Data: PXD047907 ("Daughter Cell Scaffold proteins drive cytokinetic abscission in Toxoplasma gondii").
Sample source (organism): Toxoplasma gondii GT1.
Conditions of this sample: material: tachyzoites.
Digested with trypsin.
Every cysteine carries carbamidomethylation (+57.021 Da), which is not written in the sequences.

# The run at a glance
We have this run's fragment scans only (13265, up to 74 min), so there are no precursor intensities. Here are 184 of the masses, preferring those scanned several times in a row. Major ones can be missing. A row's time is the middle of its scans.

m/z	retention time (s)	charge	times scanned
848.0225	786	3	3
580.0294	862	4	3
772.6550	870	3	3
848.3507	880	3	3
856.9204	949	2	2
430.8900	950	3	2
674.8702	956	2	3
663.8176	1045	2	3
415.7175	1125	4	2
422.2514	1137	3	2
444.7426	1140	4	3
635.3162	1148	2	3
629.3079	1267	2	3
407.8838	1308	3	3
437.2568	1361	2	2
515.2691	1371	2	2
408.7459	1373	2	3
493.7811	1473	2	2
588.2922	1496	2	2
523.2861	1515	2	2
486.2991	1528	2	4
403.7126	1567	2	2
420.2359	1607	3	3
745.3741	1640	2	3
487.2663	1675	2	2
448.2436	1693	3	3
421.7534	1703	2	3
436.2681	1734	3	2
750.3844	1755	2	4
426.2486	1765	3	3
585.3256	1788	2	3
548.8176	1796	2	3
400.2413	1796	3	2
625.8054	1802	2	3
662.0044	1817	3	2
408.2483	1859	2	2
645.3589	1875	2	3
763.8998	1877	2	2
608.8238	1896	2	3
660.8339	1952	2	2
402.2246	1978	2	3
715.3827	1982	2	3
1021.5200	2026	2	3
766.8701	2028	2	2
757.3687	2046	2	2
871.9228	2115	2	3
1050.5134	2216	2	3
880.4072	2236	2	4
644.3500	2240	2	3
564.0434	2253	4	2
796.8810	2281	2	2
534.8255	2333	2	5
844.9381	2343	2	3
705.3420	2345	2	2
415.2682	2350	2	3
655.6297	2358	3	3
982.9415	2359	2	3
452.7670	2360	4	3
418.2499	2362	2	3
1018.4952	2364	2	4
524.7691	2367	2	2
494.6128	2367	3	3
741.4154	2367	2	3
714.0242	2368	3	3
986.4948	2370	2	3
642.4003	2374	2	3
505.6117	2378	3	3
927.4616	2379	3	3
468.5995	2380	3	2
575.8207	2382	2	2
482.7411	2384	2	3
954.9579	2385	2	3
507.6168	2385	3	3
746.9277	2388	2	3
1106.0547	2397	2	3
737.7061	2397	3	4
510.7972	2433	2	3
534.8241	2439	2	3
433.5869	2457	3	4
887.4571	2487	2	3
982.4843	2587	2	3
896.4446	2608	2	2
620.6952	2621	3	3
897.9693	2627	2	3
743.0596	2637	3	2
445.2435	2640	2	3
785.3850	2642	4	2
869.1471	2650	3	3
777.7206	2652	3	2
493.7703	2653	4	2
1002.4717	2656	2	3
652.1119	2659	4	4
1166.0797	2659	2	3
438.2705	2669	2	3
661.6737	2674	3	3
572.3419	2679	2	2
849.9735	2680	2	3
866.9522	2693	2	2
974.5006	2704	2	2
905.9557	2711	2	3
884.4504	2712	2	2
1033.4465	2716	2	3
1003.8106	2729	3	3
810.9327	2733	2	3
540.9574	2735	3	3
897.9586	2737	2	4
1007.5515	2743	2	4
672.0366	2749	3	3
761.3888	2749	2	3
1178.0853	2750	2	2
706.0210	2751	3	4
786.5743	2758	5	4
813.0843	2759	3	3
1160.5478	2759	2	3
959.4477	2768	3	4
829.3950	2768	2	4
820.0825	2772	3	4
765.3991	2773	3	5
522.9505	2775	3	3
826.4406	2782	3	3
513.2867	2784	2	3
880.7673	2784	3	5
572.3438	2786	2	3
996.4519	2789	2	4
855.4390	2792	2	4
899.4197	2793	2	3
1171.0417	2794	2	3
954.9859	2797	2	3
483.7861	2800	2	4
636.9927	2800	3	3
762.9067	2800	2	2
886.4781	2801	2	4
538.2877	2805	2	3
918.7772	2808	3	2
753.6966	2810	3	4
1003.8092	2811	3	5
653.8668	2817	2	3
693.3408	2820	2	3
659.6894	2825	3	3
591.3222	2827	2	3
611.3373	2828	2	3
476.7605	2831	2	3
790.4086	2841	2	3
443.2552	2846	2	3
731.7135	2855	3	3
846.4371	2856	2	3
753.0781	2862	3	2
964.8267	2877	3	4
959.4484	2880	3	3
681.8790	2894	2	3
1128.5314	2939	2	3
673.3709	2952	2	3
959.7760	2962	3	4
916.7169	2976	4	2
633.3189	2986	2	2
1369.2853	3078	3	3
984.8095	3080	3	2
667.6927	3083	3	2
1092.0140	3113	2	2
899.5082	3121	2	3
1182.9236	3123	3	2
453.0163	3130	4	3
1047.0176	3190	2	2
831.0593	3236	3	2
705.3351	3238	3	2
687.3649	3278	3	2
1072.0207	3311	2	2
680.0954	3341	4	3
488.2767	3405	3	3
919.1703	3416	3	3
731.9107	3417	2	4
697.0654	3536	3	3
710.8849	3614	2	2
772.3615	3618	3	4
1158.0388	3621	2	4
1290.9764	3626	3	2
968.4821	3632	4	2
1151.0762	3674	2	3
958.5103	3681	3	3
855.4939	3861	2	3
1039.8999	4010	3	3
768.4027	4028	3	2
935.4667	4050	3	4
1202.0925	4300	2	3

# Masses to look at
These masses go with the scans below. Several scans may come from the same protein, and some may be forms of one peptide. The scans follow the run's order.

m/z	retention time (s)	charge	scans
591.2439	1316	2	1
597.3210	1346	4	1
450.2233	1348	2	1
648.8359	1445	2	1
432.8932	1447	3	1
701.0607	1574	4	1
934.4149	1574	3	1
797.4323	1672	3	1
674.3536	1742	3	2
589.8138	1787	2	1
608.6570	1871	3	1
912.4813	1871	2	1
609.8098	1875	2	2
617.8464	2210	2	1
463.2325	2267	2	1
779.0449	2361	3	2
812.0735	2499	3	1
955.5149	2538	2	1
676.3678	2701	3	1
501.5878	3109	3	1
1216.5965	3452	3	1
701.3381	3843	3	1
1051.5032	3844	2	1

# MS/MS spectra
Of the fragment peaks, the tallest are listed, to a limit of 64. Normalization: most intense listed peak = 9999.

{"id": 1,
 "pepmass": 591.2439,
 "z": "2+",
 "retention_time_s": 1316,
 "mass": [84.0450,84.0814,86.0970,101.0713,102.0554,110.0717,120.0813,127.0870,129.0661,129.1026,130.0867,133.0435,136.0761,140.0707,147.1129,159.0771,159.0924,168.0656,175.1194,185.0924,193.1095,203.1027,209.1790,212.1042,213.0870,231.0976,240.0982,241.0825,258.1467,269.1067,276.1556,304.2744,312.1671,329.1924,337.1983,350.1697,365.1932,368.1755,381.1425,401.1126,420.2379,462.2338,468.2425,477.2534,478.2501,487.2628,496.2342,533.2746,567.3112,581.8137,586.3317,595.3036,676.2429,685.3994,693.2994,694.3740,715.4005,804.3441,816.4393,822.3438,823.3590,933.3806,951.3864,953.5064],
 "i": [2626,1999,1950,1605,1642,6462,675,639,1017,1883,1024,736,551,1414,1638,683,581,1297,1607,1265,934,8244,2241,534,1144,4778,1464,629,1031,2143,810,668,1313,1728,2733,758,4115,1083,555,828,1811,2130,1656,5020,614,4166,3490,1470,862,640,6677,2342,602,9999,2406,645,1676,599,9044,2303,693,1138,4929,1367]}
Peaks accounted for:
- 147.1129: y1
- 276.1556: y2
- 462.2338: y3
- 533.2746: y4
- 693.2994: y5
- 822.3438: y6
- 951.3864: y7
- 231.0976: b2
- 129.1026: y1-H2O
- 130.0867: y1-NH3
- 258.1467: y2-H2O
- 933.3806: y7-H2O
- 213.0870: b2-H2O
- 203.1027: a2
- 84.0450: immonium E-H2O
- 84.0814: immonium K-NH3
- 102.0554: immonium E
- 133.0435: immonium C(cam)
- 159.0924: immonium W
Call: TEEECAWEK
Chance of being right: 0.99
Protein: S-adenosylmethionine synthase (TGGT1_240690, A0A125YNS1)
Apparently also in the isolation window: AGVHMVVGTPGR (2+), giving b2 129.0661, y1 175.1194, y3 329.1924, b4 365.1932, y5 487.2628, b5 496.2342, y6 586.3317, b6 595.3036, y7 685.3994, b7 694.3740, y8 816.4393

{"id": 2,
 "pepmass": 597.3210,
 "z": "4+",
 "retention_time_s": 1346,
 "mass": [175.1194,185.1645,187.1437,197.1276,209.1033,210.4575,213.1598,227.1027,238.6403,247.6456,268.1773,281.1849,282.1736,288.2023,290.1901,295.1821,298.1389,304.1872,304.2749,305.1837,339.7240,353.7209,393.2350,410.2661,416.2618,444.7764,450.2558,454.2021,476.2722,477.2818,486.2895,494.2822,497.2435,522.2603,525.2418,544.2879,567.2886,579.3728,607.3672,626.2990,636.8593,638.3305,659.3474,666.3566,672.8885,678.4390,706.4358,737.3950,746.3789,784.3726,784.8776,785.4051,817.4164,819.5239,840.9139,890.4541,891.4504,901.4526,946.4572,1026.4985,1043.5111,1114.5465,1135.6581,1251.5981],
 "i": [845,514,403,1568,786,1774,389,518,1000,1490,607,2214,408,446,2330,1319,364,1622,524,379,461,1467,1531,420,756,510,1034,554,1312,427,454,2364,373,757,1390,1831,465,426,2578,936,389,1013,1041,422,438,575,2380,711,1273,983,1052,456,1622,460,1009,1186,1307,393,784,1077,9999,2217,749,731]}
Peaks accounted for:
- 175.1194: y1
- 288.2023: y2
- 416.2618: y3
- 659.3474: y5
- 746.3789: y6
- 817.4164: y7
- 946.4572: y8
- 1043.5111: y9
- 522.2603: y9++
- 1114.5465: y10
- 1251.5981: y11
- 784.3726: y14++
- 840.9139: y15++
- 890.4541: y16++
- 393.2350: b3
- 494.2822: b4
- 247.6456: b4++
- 607.3672: b5
- 304.1872: b5++
- 706.4358: b6
- 353.7209: b6++
- 819.5239: b7
- 410.2661: b7++
- 1135.6581: b10
- 636.8593: b11++
- 476.2722: b4-H2O
- 238.6403: b4-H2O++
- 295.1821: b5-H2O++
- 444.7764: b8-H2O++
- 579.3728: a5
- 678.4390: a6
- 185.1645: internal IV-CO
- 209.1033: internal HA
- 213.1598: internal IV
- 227.1027: internal PE
- 298.1389: internal APE
- 454.2021: internal STQH
- 784.8776: y14++ isotope
Call: RVHTIVISTQHAPEASNEQLR
Chance of being right: 0.99
Protein: S-adenosylmethionine synthase (TGGT1_240690, A0A125YNS1)

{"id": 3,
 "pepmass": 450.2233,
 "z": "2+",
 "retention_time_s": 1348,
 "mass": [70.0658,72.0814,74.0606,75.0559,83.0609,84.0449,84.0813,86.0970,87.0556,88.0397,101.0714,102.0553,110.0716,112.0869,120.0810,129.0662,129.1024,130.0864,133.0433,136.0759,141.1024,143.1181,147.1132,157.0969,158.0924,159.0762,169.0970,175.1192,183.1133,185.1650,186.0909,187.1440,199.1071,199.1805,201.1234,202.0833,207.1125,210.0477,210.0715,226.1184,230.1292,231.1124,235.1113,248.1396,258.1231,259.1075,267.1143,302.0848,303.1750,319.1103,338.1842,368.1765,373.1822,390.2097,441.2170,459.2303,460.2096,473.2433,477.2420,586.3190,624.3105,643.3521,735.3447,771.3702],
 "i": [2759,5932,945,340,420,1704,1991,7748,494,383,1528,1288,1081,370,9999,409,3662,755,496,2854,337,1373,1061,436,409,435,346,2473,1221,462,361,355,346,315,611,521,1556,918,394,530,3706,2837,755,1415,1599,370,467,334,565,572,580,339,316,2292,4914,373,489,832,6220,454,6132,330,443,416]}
Peaks accounted for:
- 175.1192: y1
- 303.1750: y2
- 390.2097: y3
- 477.2420: y4
- 624.3105: y5
- 158.0924: y1-NH3
- 373.1822: y3-NH3
- 459.2303: y4-H2O
- 258.1231: b2-H2O
- 259.1075: b2-NH3
- 101.0714: a1
- 248.1396: a2
- 441.2170: precursor-H2O++
- 84.0449: immonium Q-NH3
- 112.0869: immonium R-NH3
- 120.0810: immonium F
Call: QFFSSQR
Chance of being right: 0.99
Protein: Glutaredoxin domain-containing protein (TGGT1_265510, A0A125YFS2)

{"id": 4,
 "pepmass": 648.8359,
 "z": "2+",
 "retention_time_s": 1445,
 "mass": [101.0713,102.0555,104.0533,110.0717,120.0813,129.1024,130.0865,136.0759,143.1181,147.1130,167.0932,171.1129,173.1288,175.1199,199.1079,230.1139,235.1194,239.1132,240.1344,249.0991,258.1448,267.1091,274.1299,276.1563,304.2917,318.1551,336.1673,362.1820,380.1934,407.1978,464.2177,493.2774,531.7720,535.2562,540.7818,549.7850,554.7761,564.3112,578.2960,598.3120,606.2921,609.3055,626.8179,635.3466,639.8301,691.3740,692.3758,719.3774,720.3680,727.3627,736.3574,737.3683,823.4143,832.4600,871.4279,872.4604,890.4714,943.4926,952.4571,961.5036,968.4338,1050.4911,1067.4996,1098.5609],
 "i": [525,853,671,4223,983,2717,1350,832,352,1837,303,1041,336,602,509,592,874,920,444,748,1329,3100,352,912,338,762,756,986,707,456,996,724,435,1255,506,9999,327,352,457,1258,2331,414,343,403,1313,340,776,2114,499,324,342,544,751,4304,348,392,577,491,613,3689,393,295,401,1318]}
Peaks accounted for:
- 147.1130: y1
- 276.1563: y2
- 407.1978: y3
- 464.2177: y4
- 535.2562: y5
- 606.2921: y6
- 719.3774: y7
- 832.4600: y8
- 961.5036: y9
- 1098.5609: y10
- 549.7850: y10++
- 598.3120: y11++
- 199.1079: b2
- 336.1673: b3
- 578.2960: b5
- 691.3740: b6
- 890.4714: b9
- 129.1024: y1-H2O
- 130.0865: y1-NH3
- 258.1448: y2-H2O
- 943.4926: y9-H2O
- 540.7818: y10-H2O++
- 318.1551: b3-H2O
- 872.4604: b9-H2O
- 171.1129: a2
- 639.8301: precursor-H2O++
- 235.1194: internal PH
- 239.1132: internal HE-CO
- 249.0991: internal HE-H2O
- 267.1091: internal HE
- 362.1820: internal HEL-H2O
- 380.1934: internal HEL
- 493.2774: internal HELI
- 102.0555: immonium E
- 104.0533: immonium M
- 110.0717: immonium H
Call: TPHELIAAGMEK
Chance of being right: 0.99
Protein: Ribosomal protein RPP2 (TGGT1_309810, A0A125YFT3)

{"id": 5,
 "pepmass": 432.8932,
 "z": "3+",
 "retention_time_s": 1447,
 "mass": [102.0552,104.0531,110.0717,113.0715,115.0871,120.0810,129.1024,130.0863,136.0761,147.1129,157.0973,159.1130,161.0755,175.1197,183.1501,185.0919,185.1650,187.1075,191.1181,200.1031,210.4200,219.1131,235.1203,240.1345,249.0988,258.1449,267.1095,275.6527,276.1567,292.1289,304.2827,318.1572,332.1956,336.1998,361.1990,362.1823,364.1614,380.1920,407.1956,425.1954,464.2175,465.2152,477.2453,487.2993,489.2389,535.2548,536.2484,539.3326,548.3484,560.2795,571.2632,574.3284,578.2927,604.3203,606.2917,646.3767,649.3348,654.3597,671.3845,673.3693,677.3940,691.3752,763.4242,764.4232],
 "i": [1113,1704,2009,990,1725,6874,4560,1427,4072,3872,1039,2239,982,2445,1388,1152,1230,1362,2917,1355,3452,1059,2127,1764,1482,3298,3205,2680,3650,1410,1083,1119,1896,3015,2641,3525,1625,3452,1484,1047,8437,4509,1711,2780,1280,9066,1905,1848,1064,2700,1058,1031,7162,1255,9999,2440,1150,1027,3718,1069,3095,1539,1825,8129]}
Same neutral mass as scan 4, in a different charge state and at about the same time. Recurring here: scan 4's b5, b6, y1, y2, y3, y4, y5 and y6.
Peaks accounted for:
- 147.1129: y1
- 276.1567: y2
- 407.1956: y3
- 464.2175: y4
- 535.2548: y5
- 606.2917: y6
- 578.2927: b5
- 691.3752: b6
- 129.1024: y1-H2O
- 130.0863: y1-NH3
- 258.1449: y2-H2O
- 318.1572: b3-H2O
- 560.2795: b5-H2O
- 673.3693: b6-H2O
- 200.1031: internal AAG
- 362.1823: internal HEL-H2O
- 364.1614: internal PHE
- 380.1920: internal HEL
- 477.2453: internal PHEL
- 102.0552: immonium E
- 104.0531: immonium M
- 110.0717: immonium H
Call: TPHELIAAGMEK
Chance of being right: 0.99
Protein: Ribosomal protein RPP2 (TGGT1_309810, A0A125YFT3)

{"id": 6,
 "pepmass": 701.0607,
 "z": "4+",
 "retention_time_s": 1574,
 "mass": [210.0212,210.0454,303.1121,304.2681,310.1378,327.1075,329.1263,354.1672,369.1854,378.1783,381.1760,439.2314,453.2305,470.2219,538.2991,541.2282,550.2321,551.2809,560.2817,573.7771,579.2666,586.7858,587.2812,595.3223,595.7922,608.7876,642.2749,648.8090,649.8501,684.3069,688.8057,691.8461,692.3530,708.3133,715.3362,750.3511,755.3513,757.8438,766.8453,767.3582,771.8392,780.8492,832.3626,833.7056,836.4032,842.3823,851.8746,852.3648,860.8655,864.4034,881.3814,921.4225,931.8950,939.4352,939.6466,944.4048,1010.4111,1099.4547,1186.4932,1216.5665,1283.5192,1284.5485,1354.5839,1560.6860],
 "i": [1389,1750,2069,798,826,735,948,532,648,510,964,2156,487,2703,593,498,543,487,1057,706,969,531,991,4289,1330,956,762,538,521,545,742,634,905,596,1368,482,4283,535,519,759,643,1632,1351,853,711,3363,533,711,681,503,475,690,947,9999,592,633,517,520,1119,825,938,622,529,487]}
Peaks accounted for:
- 439.2314: y3
- 538.2991: y4
- 595.3223: y5
- 755.3513: y6
- 378.1783: y6++
- 842.3823: y7
- 939.4352: y8
- 470.2219: y8++
- 1099.4547: y9
- 550.2321: y9++
- 1186.4932: y10
- 642.2749: y11++
- 1354.5839: y12
- 832.3626: y15++
- 833.7056: y22+++
- 303.1121: b3
- 881.3814: b8
- 1010.4111: b9
- 851.8746: b16++
- 931.8950: b17++
- 921.4225: y8-H2O
- 541.2282: y9-H2O++
- 310.1378: internal PPD
- 329.1263: internal ACP
- 381.1760: internal PPDA
- 579.2666: internal PACLH
- 708.3133: internal PACLHE
Call: AACPACLHEKPPDAPSCPSCGVTYR
Chance of being right: 0.99
Protein: Glutaredoxin domain-containing protein (TGGT1_265510, A0A125YFS2)

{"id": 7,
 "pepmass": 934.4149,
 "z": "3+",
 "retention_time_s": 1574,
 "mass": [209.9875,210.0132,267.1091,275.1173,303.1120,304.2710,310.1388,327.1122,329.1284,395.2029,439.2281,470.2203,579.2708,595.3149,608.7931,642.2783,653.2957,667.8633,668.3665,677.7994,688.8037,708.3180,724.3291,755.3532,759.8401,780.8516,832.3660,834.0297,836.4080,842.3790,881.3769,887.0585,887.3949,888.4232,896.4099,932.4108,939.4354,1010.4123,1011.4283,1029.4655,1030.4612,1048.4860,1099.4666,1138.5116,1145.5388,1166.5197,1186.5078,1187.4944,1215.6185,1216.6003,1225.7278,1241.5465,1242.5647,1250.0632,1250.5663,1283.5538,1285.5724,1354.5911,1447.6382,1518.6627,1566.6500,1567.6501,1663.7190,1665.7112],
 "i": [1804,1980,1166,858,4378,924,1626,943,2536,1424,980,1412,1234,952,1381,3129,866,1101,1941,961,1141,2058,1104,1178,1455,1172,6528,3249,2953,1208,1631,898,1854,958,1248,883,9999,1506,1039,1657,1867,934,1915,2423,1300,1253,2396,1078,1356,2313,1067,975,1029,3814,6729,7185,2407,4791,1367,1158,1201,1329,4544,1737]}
The same neutral mass as scan 6, in a different charge state and at about the same time. Recurring here: that scan's y7, y8, y8++, y9, y10, y11++, y12 and y15++.
Peaks accounted for:
- 439.2281: y3
- 595.3149: y5
- 755.3532: y6
- 842.3790: y7
- 939.4354: y8
- 470.2203: y8++
- 1099.4666: y9
- 1186.5078: y10
- 1283.5538: y11
- 642.2783: y11++
- 1354.5911: y12
- 677.7994: y12++
- 1566.6500: y14
- 1663.7190: y15
- 832.3660: y15++
- 896.4099: y16++
- 1029.4655: y18++
- 1250.0632: y22++
- 887.0585: y23+++
- 303.1120: b3
- 881.3769: b8
- 1010.4123: b9
- 1138.5116: b10
- 1447.6382: b13
- 724.3291: b13++
- 1518.6627: b14
- 759.8401: b14++
- 887.3949: y16-H2O++
- 1241.5465: y22-NH3++
- 275.1173: a3
- 267.1091: internal HE
- 310.1388: internal PPD
- 329.1284: internal ACP
- 395.2029: internal HEK
- 579.2708: internal PACLH
- 708.3180: internal PACLHE
- 1250.5663: y22++ isotope
- 1567.6501: y14 isotope
Call: AACPACLHEKPPDAPSCPSCGVTYR
Chance of being right: 0.99
Protein: Glutaredoxin domain-containing protein (TGGT1_265510, A0A125YFS2)

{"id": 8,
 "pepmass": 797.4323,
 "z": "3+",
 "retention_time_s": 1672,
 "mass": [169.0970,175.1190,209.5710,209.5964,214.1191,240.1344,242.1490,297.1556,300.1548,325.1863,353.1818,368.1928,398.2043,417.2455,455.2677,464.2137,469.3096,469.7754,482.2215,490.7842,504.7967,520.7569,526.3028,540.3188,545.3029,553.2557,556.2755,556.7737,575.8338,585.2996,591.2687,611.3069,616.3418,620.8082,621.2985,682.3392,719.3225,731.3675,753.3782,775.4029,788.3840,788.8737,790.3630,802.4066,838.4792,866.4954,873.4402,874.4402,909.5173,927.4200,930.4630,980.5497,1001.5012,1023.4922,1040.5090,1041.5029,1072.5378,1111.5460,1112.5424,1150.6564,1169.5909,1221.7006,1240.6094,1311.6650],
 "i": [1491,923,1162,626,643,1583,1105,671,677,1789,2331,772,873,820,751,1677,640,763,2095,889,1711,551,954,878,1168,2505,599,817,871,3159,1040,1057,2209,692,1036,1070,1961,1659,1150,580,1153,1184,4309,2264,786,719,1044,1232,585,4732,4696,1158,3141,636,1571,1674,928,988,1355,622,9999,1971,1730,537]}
Peaks accounted for:
- 417.2455: y5
- 545.3029: y7
- 616.3418: y8
- 731.3675: y9
- 802.4066: y10
- 873.4402: y11
- 930.4630: y12
- 1001.5012: y13
- 1072.5378: y14
- 1169.5909: y15
- 585.2996: y15++
- 1311.6650: y17
- 242.1490: b2
- 469.3096: b4
- 504.7967: b11++
- 540.3188: b12++
- 1150.6564: b13
- 575.8338: b13++
- 1221.7006: b14
- 169.0970: internal AP
- 214.1191: internal GGV
- 240.1344: internal AAP
- 297.1556: internal PAAG
- 368.1928: internal PAAGA
- 398.2043: internal PSGGV
Call: LQKVPSGGVAAAAAPAAGAADAGAGAAAK
Chance of being right: 0.99
Protein: Ribosomal protein RPP2 (TGGT1_309810, A0A125YFT3)

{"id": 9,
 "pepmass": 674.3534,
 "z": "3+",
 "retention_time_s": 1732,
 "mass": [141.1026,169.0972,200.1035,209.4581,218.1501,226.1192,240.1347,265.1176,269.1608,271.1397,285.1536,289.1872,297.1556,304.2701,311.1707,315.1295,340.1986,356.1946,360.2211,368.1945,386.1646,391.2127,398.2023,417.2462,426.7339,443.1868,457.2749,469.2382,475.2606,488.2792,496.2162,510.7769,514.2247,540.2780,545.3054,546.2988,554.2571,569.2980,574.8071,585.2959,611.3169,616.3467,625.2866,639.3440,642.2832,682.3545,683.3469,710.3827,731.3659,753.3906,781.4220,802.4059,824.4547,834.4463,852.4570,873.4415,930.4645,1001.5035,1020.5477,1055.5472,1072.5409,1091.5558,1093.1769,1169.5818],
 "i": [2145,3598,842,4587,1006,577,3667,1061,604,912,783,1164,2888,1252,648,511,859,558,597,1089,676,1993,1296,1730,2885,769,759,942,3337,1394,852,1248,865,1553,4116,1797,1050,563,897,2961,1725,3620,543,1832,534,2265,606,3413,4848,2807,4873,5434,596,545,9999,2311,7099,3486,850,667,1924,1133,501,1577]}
Relative to scan 8, the neutral mass is about 369.24 Da lighter. Shared peaks include that scan's y9, y10, y11, y12, y13, y14, y15 and y15++. Moved by the same mass: that scan's b13 to 781.4220 (b10 here), b14 to 852.4570 (b11 here).
Peaks accounted for:
- 218.1501: y2
- 289.1872: y3
- 360.2211: y4
- 417.2462: y5
- 488.2792: y6
- 545.3054: y7
- 616.3467: y8
- 731.3659: y9
- 802.4059: y10
- 873.4415: y11
- 930.4645: y12
- 1001.5035: y13
- 1072.5409: y14
- 1169.5818: y15
- 585.2959: y15++
- 398.2023: b5
- 639.3440: b8
- 710.3827: b9
- 781.4220: b10
- 852.4570: b11
- 1020.5477: b13
- 683.3469: y18-NH3++
- 834.4463: b11-H2O
- 141.1026: internal AP-CO
- 169.0972: internal AP
- 200.1035: internal AAG
- 240.1347: internal AAP
- 271.1397: internal AAGA
- 285.1536: internal GGVA
- 297.1556: internal PAAG
- 311.1707: internal AAAP
- 315.1295: internal GAAD
- 368.1945: internal PAAGA
- 469.2382: internal PSGGVA
Call: VPSGGVAAAAAPAAGAADAGAGAAAK
Chance of being right: 0.98
Protein: Ribosomal protein RPP2 (TGGT1_309810, A0A125YFT3)

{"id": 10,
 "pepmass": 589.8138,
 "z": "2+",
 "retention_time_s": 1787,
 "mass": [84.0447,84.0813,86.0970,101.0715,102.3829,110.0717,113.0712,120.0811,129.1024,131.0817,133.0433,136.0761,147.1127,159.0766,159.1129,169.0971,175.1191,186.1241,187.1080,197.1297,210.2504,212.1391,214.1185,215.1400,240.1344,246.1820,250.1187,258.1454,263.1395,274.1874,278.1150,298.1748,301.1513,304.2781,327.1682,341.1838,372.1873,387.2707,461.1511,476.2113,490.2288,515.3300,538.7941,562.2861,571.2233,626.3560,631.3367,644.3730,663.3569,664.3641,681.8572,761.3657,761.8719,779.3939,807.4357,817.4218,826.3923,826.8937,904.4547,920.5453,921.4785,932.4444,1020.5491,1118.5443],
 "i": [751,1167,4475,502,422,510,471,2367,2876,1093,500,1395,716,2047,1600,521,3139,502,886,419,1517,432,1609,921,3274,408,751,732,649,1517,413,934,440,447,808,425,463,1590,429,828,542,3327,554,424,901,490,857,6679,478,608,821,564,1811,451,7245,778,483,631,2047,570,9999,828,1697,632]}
Peaks accounted for:
- 175.1191: y1
- 274.1874: y2
- 387.2707: y3
- 515.3300: y4
- 644.3730: y5
- 807.4357: y6
- 921.4785: y7
- 1020.5491: y8
- 159.0766: b2
- 258.1454: b3
- 372.1873: b4
- 626.3560: y5-H2O
- 904.4547: y7-NH3
- 240.1344: b3-H2O
- 131.0817: a2
- 159.1129: internal SV-CO
- 169.0971: internal SV-H2O
- 186.1241: internal VN-CO
- 187.1080: internal SV
- 214.1185: internal VN
- 250.1187: internal NY-CO
- 278.1150: internal NY
- 301.1513: internal SVN
- 84.0447: immonium E-H2O
- 86.0970: immonium L/I
- 101.0715: immonium Q
- 136.0761: immonium Y
Call: ASVNYEQIVR
Chance of being right: 0.99
Protein: S-adenosylmethionine synthase (TGGT1_240690, A0A125YNS1)

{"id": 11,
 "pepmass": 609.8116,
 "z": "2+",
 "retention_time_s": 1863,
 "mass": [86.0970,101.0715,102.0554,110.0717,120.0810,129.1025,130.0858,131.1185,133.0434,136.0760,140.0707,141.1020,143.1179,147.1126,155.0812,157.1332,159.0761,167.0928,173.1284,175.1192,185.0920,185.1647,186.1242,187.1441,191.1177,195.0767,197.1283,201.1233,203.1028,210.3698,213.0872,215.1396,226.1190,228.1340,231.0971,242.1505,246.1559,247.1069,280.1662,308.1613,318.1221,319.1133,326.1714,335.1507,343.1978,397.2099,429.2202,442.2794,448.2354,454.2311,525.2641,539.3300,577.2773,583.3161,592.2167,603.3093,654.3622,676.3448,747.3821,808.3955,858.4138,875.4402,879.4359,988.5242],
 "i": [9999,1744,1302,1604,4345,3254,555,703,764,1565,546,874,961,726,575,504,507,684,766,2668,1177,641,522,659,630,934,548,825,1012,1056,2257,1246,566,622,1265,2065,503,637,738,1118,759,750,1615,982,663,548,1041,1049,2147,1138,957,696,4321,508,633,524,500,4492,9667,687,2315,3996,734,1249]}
Peaks accounted for:
- 175.1192: y1
- 335.1507: y2
- 448.2354: y3
- 577.2773: y4
- 676.3448: y5
- 747.3821: y6
- 875.4402: y7
- 988.5242: y8
- 231.0971: b2
- 318.1221: y2-NH3
- 858.4138: y7-NH3
- 429.2202: y7-H2O++
- 213.0872: b2-H2O
- 326.1714: b3-H2O
- 454.2311: b4-H2O
- 525.2641: b5-H2O
- 102.0554: a1
- 203.1028: a2
- 187.1441: internal TL-CO
- 197.1283: internal TL-H2O
- 215.1396: internal TL
- 242.1505: internal LQ
- 343.1978: internal TLQ
- 86.0970: immonium L/I
- 101.0715: immonium Q
- 133.0434: immonium C(cam)
Call: ETLQAVELCR
Chance of being right: 0.99
Protein: Putative edge expressed protein (TGGT1_219080, S7V1M7)

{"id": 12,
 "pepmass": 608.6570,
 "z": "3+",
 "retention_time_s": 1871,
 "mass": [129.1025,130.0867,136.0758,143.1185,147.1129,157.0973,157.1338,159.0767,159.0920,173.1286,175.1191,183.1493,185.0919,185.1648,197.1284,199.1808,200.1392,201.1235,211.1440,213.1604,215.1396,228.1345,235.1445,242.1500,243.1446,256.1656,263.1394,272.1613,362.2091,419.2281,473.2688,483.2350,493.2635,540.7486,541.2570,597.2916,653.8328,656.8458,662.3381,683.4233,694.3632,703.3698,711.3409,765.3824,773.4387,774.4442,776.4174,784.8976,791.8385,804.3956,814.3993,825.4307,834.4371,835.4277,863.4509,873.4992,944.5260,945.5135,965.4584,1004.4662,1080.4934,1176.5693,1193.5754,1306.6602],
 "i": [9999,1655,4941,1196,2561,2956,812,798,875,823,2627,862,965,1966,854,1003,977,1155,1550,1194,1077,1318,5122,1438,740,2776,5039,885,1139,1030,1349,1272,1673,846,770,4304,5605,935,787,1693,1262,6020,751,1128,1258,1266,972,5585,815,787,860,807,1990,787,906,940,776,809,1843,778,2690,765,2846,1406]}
Peaks accounted for:
- 147.1129: y1
- 493.2635: y5
- 965.4584: y9
- 483.2350: y9++
- 1080.4934: y10
- 540.7486: y10++
- 1193.5754: y11
- 597.2916: y11++
- 1306.6602: y12
- 653.8328: y12++
- 703.3698: y13++
- 784.8976: y14++
- 834.4371: y15++
- 157.0973: b2
- 256.1656: b3
- 419.2281: b4
- 130.0867: y1-NH3
- 200.1392: y2-H2O
- 201.1235: y2-NH3
- 694.3632: y13-H2O++
- 825.4307: y15-H2O++
- 129.1025: a2
- 159.0767: internal SA
- 185.1648: internal VI-CO
- 213.1604: internal VI
- 235.1445: internal VY-CO
- 263.1394: internal VY
- 362.2091: internal VVY
- 136.0758: immonium Y
Call: GVVYVIIDSNRDTSSAK
Chance of being right: 0.99
Protein: Glutaredoxin domain-containing protein (TGGT1_265510, A0A125YFS2)

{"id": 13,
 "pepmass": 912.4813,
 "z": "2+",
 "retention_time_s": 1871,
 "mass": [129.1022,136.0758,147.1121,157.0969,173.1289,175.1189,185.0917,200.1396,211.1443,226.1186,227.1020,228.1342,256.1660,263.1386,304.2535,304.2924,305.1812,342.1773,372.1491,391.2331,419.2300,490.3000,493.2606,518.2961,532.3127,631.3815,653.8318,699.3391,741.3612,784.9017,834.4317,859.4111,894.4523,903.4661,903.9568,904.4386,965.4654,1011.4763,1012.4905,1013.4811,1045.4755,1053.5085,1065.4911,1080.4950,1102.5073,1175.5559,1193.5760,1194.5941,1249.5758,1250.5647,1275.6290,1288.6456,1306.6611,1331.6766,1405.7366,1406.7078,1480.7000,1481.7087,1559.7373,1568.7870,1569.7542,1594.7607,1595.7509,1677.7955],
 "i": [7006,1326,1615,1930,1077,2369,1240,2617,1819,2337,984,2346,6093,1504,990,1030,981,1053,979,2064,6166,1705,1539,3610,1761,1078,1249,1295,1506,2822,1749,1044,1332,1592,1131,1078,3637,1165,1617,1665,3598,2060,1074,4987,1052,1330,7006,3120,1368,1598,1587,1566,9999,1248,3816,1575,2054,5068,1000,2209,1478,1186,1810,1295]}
Same neutral mass as scan 12, at another charge and at about the same time. Recurring here: that scan's y5, y9, y10, y11, y12, y12++, y14++ and y15++.
Peaks accounted for:
- 147.1121: y1
- 305.1812: y3
- 493.2606: y5
- 965.4654: y9
- 1080.4950: y10
- 1193.5760: y11
- 1306.6611: y12
- 653.8318: y12++
- 1405.7366: y13
- 1568.7870: y14
- 784.9017: y14++
- 834.4317: y15++
- 157.0969: b2
- 256.1660: b3
- 419.2300: b4
- 518.2961: b5
- 631.3815: b6
- 200.1396: y2-H2O
- 1175.5559: y11-H2O
- 1288.6456: y12-H2O
- 129.1022: a2
- 391.2331: a4
- 490.3000: a5
- 903.4661: precursor-H2O++
- 903.9568: precursor-NH3++
- 263.1386: internal VY
- 136.0758: immonium Y
Call: GVVYVIIDSNRDTSSAK
Chance of being right: 0.99
Protein: Glutaredoxin domain-containing protein (TGGT1_265510, A0A125YFS2)

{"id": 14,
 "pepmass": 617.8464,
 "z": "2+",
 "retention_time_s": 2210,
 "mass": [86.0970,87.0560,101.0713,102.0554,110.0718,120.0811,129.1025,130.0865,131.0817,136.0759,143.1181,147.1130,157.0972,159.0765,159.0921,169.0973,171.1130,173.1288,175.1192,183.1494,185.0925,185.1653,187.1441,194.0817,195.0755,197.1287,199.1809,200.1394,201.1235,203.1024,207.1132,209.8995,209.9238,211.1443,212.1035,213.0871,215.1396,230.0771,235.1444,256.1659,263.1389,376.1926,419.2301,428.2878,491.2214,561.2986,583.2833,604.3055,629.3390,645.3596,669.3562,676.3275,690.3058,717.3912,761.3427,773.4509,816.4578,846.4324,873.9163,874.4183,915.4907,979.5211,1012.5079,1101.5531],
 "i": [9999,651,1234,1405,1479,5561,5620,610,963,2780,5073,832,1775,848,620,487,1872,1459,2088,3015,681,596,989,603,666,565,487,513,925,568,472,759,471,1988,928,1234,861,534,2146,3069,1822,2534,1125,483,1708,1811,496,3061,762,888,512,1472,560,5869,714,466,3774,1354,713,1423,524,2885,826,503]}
Compared with scan 13, this peptide measures about 589.27 Da lighter. The peaks in common include scan 13's b2, b3 and b4. Moved by the same mass: scan 13's y9 to 376.1926 (y3 here), y10 to 491.2214 (y4 here), y11 to 604.3055 (y5 here), y12 to 717.3912 (y6 here), y13 to 816.4578 (y7 here).
Peaks accounted for:
- 175.1192: y1
- 376.1926: y3
- 491.2214: y4
- 604.3055: y5
- 717.3912: y6
- 816.4578: y7
- 979.5211: y8
- 157.0972: b2
- 256.1659: b3
- 419.2301: b4
- 129.1025: a2
- 235.1444: internal VY-CO
- 263.1389: internal VY
- 86.0970: immonium L/I
- 87.0560: immonium N
- 136.0759: immonium Y
Call: GVVYVIIDSNR
Chance of being right: 0.99
Protein: Glutaredoxin domain-containing protein (TGGT1_265510, A0A125YFS2)

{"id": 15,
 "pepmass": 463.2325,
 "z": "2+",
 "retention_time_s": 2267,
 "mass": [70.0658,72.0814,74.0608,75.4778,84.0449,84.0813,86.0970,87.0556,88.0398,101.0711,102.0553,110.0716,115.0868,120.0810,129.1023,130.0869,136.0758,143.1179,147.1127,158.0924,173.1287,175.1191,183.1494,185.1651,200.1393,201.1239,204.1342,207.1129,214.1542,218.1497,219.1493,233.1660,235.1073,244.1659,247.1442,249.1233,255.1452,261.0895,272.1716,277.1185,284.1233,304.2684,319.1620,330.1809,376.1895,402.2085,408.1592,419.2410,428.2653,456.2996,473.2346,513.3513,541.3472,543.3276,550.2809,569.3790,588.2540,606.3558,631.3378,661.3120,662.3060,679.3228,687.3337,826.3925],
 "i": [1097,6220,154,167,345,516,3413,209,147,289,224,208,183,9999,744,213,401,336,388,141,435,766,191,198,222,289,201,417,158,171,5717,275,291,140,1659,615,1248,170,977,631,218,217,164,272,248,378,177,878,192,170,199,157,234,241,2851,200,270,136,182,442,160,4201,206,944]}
Peaks accounted for:
- 175.1191: y1
- 272.1716: y2
- 419.2410: y3
- 550.2809: y4
- 679.3228: y5
- 826.3925: y6
- 247.1442: b2
- 376.1895: b3
- 158.0924: y1-NH3
- 255.1452: y2-NH3
- 661.3120: y5-H2O
- 219.1493: a2
- 249.1233: internal FE-CO
- 261.0895: internal EM
- 277.1185: internal FE
- 408.1592: internal FEM
- 70.0658: immonium P
- 72.0814: immonium V
- 84.0449: immonium E-H2O
- 102.0553: immonium E
- 120.0810: immonium F
Call: VFEMFPR
Chance of being right: 0.99
Protein: Putative lanp (TGGT1_271810, S7V3U0)

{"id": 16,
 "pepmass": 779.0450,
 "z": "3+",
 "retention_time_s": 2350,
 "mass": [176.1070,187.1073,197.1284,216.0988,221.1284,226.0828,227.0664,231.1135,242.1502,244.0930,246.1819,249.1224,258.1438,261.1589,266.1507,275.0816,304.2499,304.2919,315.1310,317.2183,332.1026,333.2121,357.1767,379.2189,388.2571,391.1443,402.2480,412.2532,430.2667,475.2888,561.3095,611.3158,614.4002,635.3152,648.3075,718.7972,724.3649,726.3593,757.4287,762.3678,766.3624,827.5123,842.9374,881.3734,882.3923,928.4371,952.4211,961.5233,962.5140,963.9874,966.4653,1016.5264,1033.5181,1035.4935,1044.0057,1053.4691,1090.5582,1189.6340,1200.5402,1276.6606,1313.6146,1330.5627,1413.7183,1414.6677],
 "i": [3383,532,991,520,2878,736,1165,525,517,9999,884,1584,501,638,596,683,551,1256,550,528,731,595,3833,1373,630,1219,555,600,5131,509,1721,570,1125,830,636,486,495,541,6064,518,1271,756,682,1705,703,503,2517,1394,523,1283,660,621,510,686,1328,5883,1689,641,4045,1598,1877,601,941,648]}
Peaks accounted for:
- 246.1819: y2
- 333.2121: y3
- 430.2667: y4
- 561.3095: y5
- 757.4287: y7
- 379.2189: y7++
- 961.5233: y9
- 1090.5582: y10
- 1189.6340: y11
- 1276.6606: y12
- 1413.7183: y13
- 842.9374: y16++
- 963.9874: y18++
- 1044.0057: y19++
- 249.1224: b2
- 412.2532: y4-H2O
- 1035.4935: y19-NH3++
- 231.1135: b2-H2O
- 391.1443: b3-H2O
- 221.1284: a2
Call: FTCNQTGLHSVEGFPVMPSVK
Chance of being right: 0.99
Protein: Putative lanp (TGGT1_271810, S7V3U0)

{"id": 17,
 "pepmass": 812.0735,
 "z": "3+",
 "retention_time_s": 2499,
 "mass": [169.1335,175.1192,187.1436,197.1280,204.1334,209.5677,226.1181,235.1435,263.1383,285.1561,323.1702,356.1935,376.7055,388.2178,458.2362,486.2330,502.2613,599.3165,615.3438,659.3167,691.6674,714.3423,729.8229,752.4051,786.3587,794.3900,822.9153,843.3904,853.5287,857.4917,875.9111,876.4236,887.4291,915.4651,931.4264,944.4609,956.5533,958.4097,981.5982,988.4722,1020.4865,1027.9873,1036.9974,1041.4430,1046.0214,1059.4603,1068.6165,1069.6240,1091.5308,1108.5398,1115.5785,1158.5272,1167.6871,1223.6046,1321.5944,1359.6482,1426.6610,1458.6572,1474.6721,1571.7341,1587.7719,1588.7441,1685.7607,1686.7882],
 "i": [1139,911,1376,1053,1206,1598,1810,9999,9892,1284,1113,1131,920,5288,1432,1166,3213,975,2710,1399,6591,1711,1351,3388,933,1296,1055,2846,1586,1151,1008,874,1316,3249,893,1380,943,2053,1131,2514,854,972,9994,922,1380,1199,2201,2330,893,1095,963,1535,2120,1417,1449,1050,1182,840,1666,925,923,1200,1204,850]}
Peaks accounted for:
- 204.1334: y2
- 388.2178: y4
- 502.2613: y5
- 615.3438: y6
- 752.4051: y7
- 376.7055: y7++
- 915.4651: y8
- 458.2362: y8++
- 1115.5785: y10
- 1359.6482: y12
- 1474.6721: y13
- 1587.7719: y14
- 794.3900: y14++
- 875.9111: y15++
- 988.4722: y17++
- 1036.9974: y18++
- 691.6674: y18+++
- 263.1383: b2
- 931.4264: y16-NH3++
- 1027.9873: y18-H2O++
- 235.1435: a2
- 169.1335: internal VP-CO
- 197.1280: internal VP
- 226.1181: internal PQ
- 323.1702: internal PPQ
- 486.2330: internal PPQY
- 599.3165: internal PPQYL
- 714.3423: internal PPQYLD
Call: YVVPPQYLDEDTVYHLNPSGK
Chance of being right: 0.99
Protein: S-adenosylmethionine synthase (TGGT1_240690, A0A125YNS1)

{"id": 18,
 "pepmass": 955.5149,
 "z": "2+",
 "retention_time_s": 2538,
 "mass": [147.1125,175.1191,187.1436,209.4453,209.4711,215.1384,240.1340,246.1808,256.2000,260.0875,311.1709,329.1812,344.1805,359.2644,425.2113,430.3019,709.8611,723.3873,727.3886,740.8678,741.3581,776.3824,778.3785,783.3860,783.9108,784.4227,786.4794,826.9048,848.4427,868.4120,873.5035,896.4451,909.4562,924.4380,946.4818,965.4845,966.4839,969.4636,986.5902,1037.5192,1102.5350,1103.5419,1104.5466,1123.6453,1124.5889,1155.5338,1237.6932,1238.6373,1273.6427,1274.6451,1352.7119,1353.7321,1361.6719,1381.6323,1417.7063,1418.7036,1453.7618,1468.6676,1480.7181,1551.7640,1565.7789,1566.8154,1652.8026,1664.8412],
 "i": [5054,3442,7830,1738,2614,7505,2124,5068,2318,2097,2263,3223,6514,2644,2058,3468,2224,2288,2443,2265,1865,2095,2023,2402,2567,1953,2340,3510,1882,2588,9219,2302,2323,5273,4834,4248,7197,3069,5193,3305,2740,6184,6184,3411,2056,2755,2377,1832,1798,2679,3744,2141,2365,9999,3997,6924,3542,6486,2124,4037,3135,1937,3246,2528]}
Peaks accounted for:
- 147.1125: y1
- 246.1808: y2
- 359.2644: y3
- 430.3019: y4
- 786.4794: y8
- 873.5035: y9
- 986.5902: y10
- 1123.6453: y11
- 1237.6932: y12
- 1352.7119: y13
- 1453.7618: y14
- 727.3886: y14++
- 848.4427: y16++
- 215.1384: b2
- 344.1805: b3
- 924.4380: b8
- 1037.5192: b9
- 1480.7181: b14
- 740.8678: b14++
- 1551.7640: b15
- 776.3824: b15++
- 1664.8412: b16
- 187.1436: a2
- 896.4451: a8
Call: TLELTDNHISGGLEALVK
Chance of being right: 0.99
Protein: Putative lanp (TGGT1_271810, S7V3U0)

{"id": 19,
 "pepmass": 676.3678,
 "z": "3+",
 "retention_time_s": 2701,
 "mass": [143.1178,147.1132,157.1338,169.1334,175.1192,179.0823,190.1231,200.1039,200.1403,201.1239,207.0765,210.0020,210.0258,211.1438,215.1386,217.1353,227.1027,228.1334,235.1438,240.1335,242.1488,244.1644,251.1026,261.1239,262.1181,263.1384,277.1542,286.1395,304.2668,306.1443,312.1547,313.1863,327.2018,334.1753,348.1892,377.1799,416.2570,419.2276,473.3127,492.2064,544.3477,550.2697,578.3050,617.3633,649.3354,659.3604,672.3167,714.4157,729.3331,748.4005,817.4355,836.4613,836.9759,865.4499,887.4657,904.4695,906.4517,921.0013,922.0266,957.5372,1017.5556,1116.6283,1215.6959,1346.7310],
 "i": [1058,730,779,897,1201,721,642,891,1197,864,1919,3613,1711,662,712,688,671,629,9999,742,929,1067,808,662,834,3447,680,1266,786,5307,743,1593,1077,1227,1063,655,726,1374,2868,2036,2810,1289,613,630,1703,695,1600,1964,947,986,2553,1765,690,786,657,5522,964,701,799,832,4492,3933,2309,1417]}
Peaks accounted for:
- 147.1132: y1
- 473.3127: y4
- 544.3477: y5
- 659.3604: y6
- 817.4355: y8
- 904.4695: y9
- 1017.5556: y10
- 1116.6283: y11
- 1215.6959: y12
- 1346.7310: y13
- 263.1384: b2
- 334.1753: b3
- 550.2697: b5-H2O
- 235.1438: a2
- 201.1239: internal LS
- 242.1488: internal VAA
- 277.1542: internal YL
- 306.1443: internal AAY
- 327.2018: internal PTK
- 348.1892: internal AYL
- 419.2276: internal AAYL
Call: YVAAYLMVVLSGTDAPTKK
Chance of being right: 0.99
Protein: Ribosomal protein RPP2 (TGGT1_309810, A0A125YFT3)

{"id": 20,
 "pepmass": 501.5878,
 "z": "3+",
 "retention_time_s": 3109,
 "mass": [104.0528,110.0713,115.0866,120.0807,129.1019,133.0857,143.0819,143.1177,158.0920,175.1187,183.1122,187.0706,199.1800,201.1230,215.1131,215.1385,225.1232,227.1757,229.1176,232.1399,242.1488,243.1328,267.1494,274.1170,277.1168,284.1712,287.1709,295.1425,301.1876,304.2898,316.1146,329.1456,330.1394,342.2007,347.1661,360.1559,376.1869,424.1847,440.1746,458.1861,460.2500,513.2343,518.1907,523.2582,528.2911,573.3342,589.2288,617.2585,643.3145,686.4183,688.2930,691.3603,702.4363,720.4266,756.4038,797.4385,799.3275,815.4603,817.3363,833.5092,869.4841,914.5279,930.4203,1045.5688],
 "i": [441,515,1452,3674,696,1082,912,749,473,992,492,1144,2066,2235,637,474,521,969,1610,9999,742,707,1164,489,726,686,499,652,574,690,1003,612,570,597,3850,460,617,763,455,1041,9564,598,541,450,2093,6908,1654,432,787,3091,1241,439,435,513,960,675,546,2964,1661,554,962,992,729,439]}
Peaks accounted for:
- 175.1187: y1
- 232.1399: y2
- 347.1661: y3
- 460.2500: y4
- 573.3342: y5
- 287.1709: y5++
- 686.4183: y6
- 815.4603: y7
- 914.5279: y8
- 1045.5688: y9
- 143.0819: b2
- 329.1456: b4
- 458.1861: b5
- 589.2288: b6
- 688.2930: b7
- 817.3363: b8
- 930.4203: b9
- 158.0920: y1-NH3
- 215.1131: y2-NH3
- 330.1394: y3-NH3
- 440.1746: b5-H2O
- 799.3275: b8-H2O
- 115.0866: a2
- 187.0706: internal GE
- 199.1800: internal LI-CO
- 201.1230: internal VE-CO
- 215.1385: internal EL-CO
- 225.1232: internal EL-H2O
- 227.1757: internal LI
- 229.1176: internal VE
- 243.1328: internal EL
- 316.1146: internal GEE
- 342.2007: internal VEL
- 360.1559: internal EMV
- 104.0528: immonium M
Call: AAGEEMVELILDGR
Chance of being right: 0.99
Protein: Putative lanp (TGGT1_271810, S7V3U0)

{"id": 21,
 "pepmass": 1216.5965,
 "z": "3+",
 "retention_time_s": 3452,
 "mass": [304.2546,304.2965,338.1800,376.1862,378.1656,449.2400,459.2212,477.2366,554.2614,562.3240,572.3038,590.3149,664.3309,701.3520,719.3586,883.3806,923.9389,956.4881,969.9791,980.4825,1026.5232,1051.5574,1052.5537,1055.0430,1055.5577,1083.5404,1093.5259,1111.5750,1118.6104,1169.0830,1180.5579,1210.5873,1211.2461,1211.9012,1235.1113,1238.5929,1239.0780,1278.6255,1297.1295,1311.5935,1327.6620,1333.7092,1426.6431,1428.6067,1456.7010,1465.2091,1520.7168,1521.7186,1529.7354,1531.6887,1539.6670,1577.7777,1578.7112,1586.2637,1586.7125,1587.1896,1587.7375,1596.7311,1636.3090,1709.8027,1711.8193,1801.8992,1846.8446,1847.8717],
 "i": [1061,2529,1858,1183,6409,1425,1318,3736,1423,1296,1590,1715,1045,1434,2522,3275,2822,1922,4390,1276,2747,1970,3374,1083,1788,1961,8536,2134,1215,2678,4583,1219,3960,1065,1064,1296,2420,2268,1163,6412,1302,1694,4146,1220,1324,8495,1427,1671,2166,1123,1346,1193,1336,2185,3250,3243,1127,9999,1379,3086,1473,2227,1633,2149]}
Peaks accounted for:
- 338.1800: y2
- 554.2614: y4
- 883.3806: y7
- 1093.5259: y9
- 1180.5579: y10
- 1311.5935: y11
- 1426.6431: y12
- 1596.7311: y14
- 1709.8027: y15
- 1846.8446: y16
- 923.9389: y16++
- 1238.5929: y21++
- 1465.2091: y25++
- 1529.7354: y26++
- 1586.2637: y27++
- 378.1656: b3
- 477.2366: b4
- 590.3149: b5
- 719.3586: b6
- 1801.8992: b15
- 969.9791: b16++
- 1026.5232: b17++
- 1055.0430: b18++
- 1111.5750: b19++
- 1169.0830: b20++
- 1521.7186: y13-H2O
- 1578.7112: y14-H2O
- 1456.7010: y25-NH3++
- 1520.7168: y26-H2O++
- 1577.7777: y27-NH3++
- 459.2212: b4-H2O
- 572.3038: b5-H2O
- 701.3520: b6-H2O
- 449.2400: a4
- 562.3240: a5
- 1210.5873: precursor-H2O+++
- 376.1862: internal FEV
Call: TFEVLEPLKDLCNLEHLGLDMSPISNQSEYR
Chance of being right: 0.99
Protein: Putative lanp (TGGT1_271810, S7V3U0)

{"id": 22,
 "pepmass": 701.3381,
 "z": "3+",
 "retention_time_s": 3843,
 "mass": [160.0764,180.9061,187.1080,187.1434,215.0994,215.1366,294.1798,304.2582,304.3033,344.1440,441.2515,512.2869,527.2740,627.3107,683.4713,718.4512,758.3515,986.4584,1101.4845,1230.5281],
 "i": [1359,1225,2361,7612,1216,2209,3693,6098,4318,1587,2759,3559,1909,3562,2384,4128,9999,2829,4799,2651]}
Peaks accounted for:
- 294.1798: y2
- 441.2515: y3
- 512.2869: y4
- 627.3107: y5
- 758.3515: y6
- 986.4584: y8
- 1101.4845: y9
- 1230.5281: y10
- 215.1366: b2
- 527.2740: b6-H2O
- 187.1434: a2
- 187.1080: internal SV
- 215.0994: internal DV
- 344.1440: internal DVE
Call: TLSSVGIDVEDDIMDAFFK
Chance of being right: 0.99
Protein: Ribosomal protein RPP2 (TGGT1_309810, A0A125YFT3)

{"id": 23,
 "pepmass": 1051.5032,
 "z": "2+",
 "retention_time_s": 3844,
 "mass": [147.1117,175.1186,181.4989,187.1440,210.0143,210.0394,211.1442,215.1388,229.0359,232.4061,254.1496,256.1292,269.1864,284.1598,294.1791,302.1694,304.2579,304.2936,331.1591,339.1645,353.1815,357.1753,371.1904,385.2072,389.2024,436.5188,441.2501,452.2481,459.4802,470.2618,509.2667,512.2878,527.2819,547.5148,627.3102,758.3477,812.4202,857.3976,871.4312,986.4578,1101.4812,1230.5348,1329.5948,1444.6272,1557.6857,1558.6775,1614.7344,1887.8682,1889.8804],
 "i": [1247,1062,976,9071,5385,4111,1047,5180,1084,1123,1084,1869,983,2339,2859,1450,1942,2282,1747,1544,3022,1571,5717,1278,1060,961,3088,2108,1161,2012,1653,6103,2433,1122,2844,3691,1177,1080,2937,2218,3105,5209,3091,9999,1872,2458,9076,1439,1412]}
The same neutral mass as scan 22, at another charge and at about the same time. Recurring here: that scan's y2, y3, y4, y5, y6, y8, y9 and y10.
Peaks accounted for:
- 147.1117: y1
- 294.1791: y2
- 441.2501: y3
- 512.2878: y4
- 627.3102: y5
- 758.3477: y6
- 871.4312: y7
- 986.4578: y8
- 1101.4812: y9
- 1230.5348: y10
- 1329.5948: y11
- 1444.6272: y12
- 1557.6857: y13
- 1614.7344: y14
- 857.3976: y15++
- 1887.8682: y17
- 215.1388: b2
- 302.1694: b3
- 389.2024: b4
- 284.1598: b3-H2O
- 371.1904: b4-H2O
- 470.2618: b5-H2O
- 527.2819: b6-H2O
- 187.1440: a2
- 331.1591: internal SSVG
- 385.2072: internal VGID
- 1558.6775: y13 isotope
Call: TLSSVGIDVEDDIMDAFFK
Chance of being right: 0.99
Protein: Ribosomal protein RPP2 (TGGT1_309810, A0A125YFT3)

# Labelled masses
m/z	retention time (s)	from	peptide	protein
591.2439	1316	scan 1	TEEECAWEK	S-adenosylmethionine synthase (A0A125YNS1)
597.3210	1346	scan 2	RVHTIVISTQHAPEASNEQLR	S-adenosylmethionine synthase (A0A125YNS1)
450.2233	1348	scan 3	QFFSSQR	Glutaredoxin domain-containing protein (A0A125YFS2)
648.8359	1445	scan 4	TPHELIAAGMEK	Ribosomal protein RPP2 (A0A125YFT3)
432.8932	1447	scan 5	TPHELIAAGMEK	Ribosomal protein RPP2 (A0A125YFT3)
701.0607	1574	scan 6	AACPACLHEKPPDAPSCPSCGVTYR	Glutaredoxin domain-containing protein (A0A125YFS2)
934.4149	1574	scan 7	AACPACLHEKPPDAPSCPSCGVTYR	Glutaredoxin domain-containing protein (A0A125YFS2)
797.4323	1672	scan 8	LQKVPSGGVAAAAAPAAGAADAGAGAAAK	Ribosomal protein RPP2 (A0A125YFT3)
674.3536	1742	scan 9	VPSGGVAAAAAPAAGAADAGAGAAAK	Ribosomal protein RPP2 (A0A125YFT3)
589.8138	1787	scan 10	ASVNYEQIVR	S-adenosylmethionine synthase (A0A125YNS1)
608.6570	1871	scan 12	GVVYVIIDSNRDTSSAK	Glutaredoxin domain-containing protein (A0A125YFS2)
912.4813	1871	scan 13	GVVYVIIDSNRDTSSAK	Glutaredoxin domain-containing protein (A0A125YFS2)
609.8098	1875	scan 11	ETLQAVELCR	Putative edge expressed protein (S7V1M7)
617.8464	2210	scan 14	GVVYVIIDSNR	Glutaredoxin domain-containing protein (A0A125YFS2)
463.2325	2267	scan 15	VFEMFPR	Putative lanp (S7V3U0)
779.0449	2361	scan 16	FTCNQTGLHSVEGFPVMPSVK	Putative lanp (S7V3U0)
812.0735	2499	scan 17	YVVPPQYLDEDTVYHLNPSGK	S-adenosylmethionine synthase (A0A125YNS1)
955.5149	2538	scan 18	TLELTDNHISGGLEALVK	Putative lanp (S7V3U0)
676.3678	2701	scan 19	YVAAYLMVVLSGTDAPTKK	Ribosomal protein RPP2 (A0A125YFT3)
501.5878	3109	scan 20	AAGEEMVELILDGR	Putative lanp (S7V3U0)
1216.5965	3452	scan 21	TFEVLEPLKDLCNLEHLGLDMSPISNQSEYR	Putative lanp (S7V3U0)
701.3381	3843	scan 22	TLSSVGIDVEDDIMDAFFK	Ribosomal protein RPP2 (A0A125YFT3)
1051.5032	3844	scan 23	TLSSVGIDVEDDIMDAFFK	Ribosomal protein RPP2 (A0A125YFT3)

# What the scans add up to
- Scans 1, 2, 10 and 17: 4 peptides of S-adenosylmethionine synthase (TGGT1_240690, A0A125YNS1). These scans cover residues 83-92, 207-227, 237-257 and 393-401 of its 415 residues.
- Scans 3, 6, 7, 12, 13 and 14: 4 peptides of Glutaredoxin domain-containing protein (TGGT1_265510, A0A125YFS2). These scans cover residues 90-96, 105-121 and 186-210 of its 272 residues.
- Scans 4, 5, 8, 9, 19, 22 and 23: 5 peptides of Ribosomal protein RPP2 (TGGT1_309810, A0A125YFT3). These scans cover residues 5-23, 28-46 and 52-92 of its 113 residues.
- Scans 15, 16, 18, 20 and 21: 5 peptides of Putative lanp (TGGT1_271810, S7V3U0). These scans cover residues 39-52, 74-112, 129-159 and 162-168 of its 283 residues.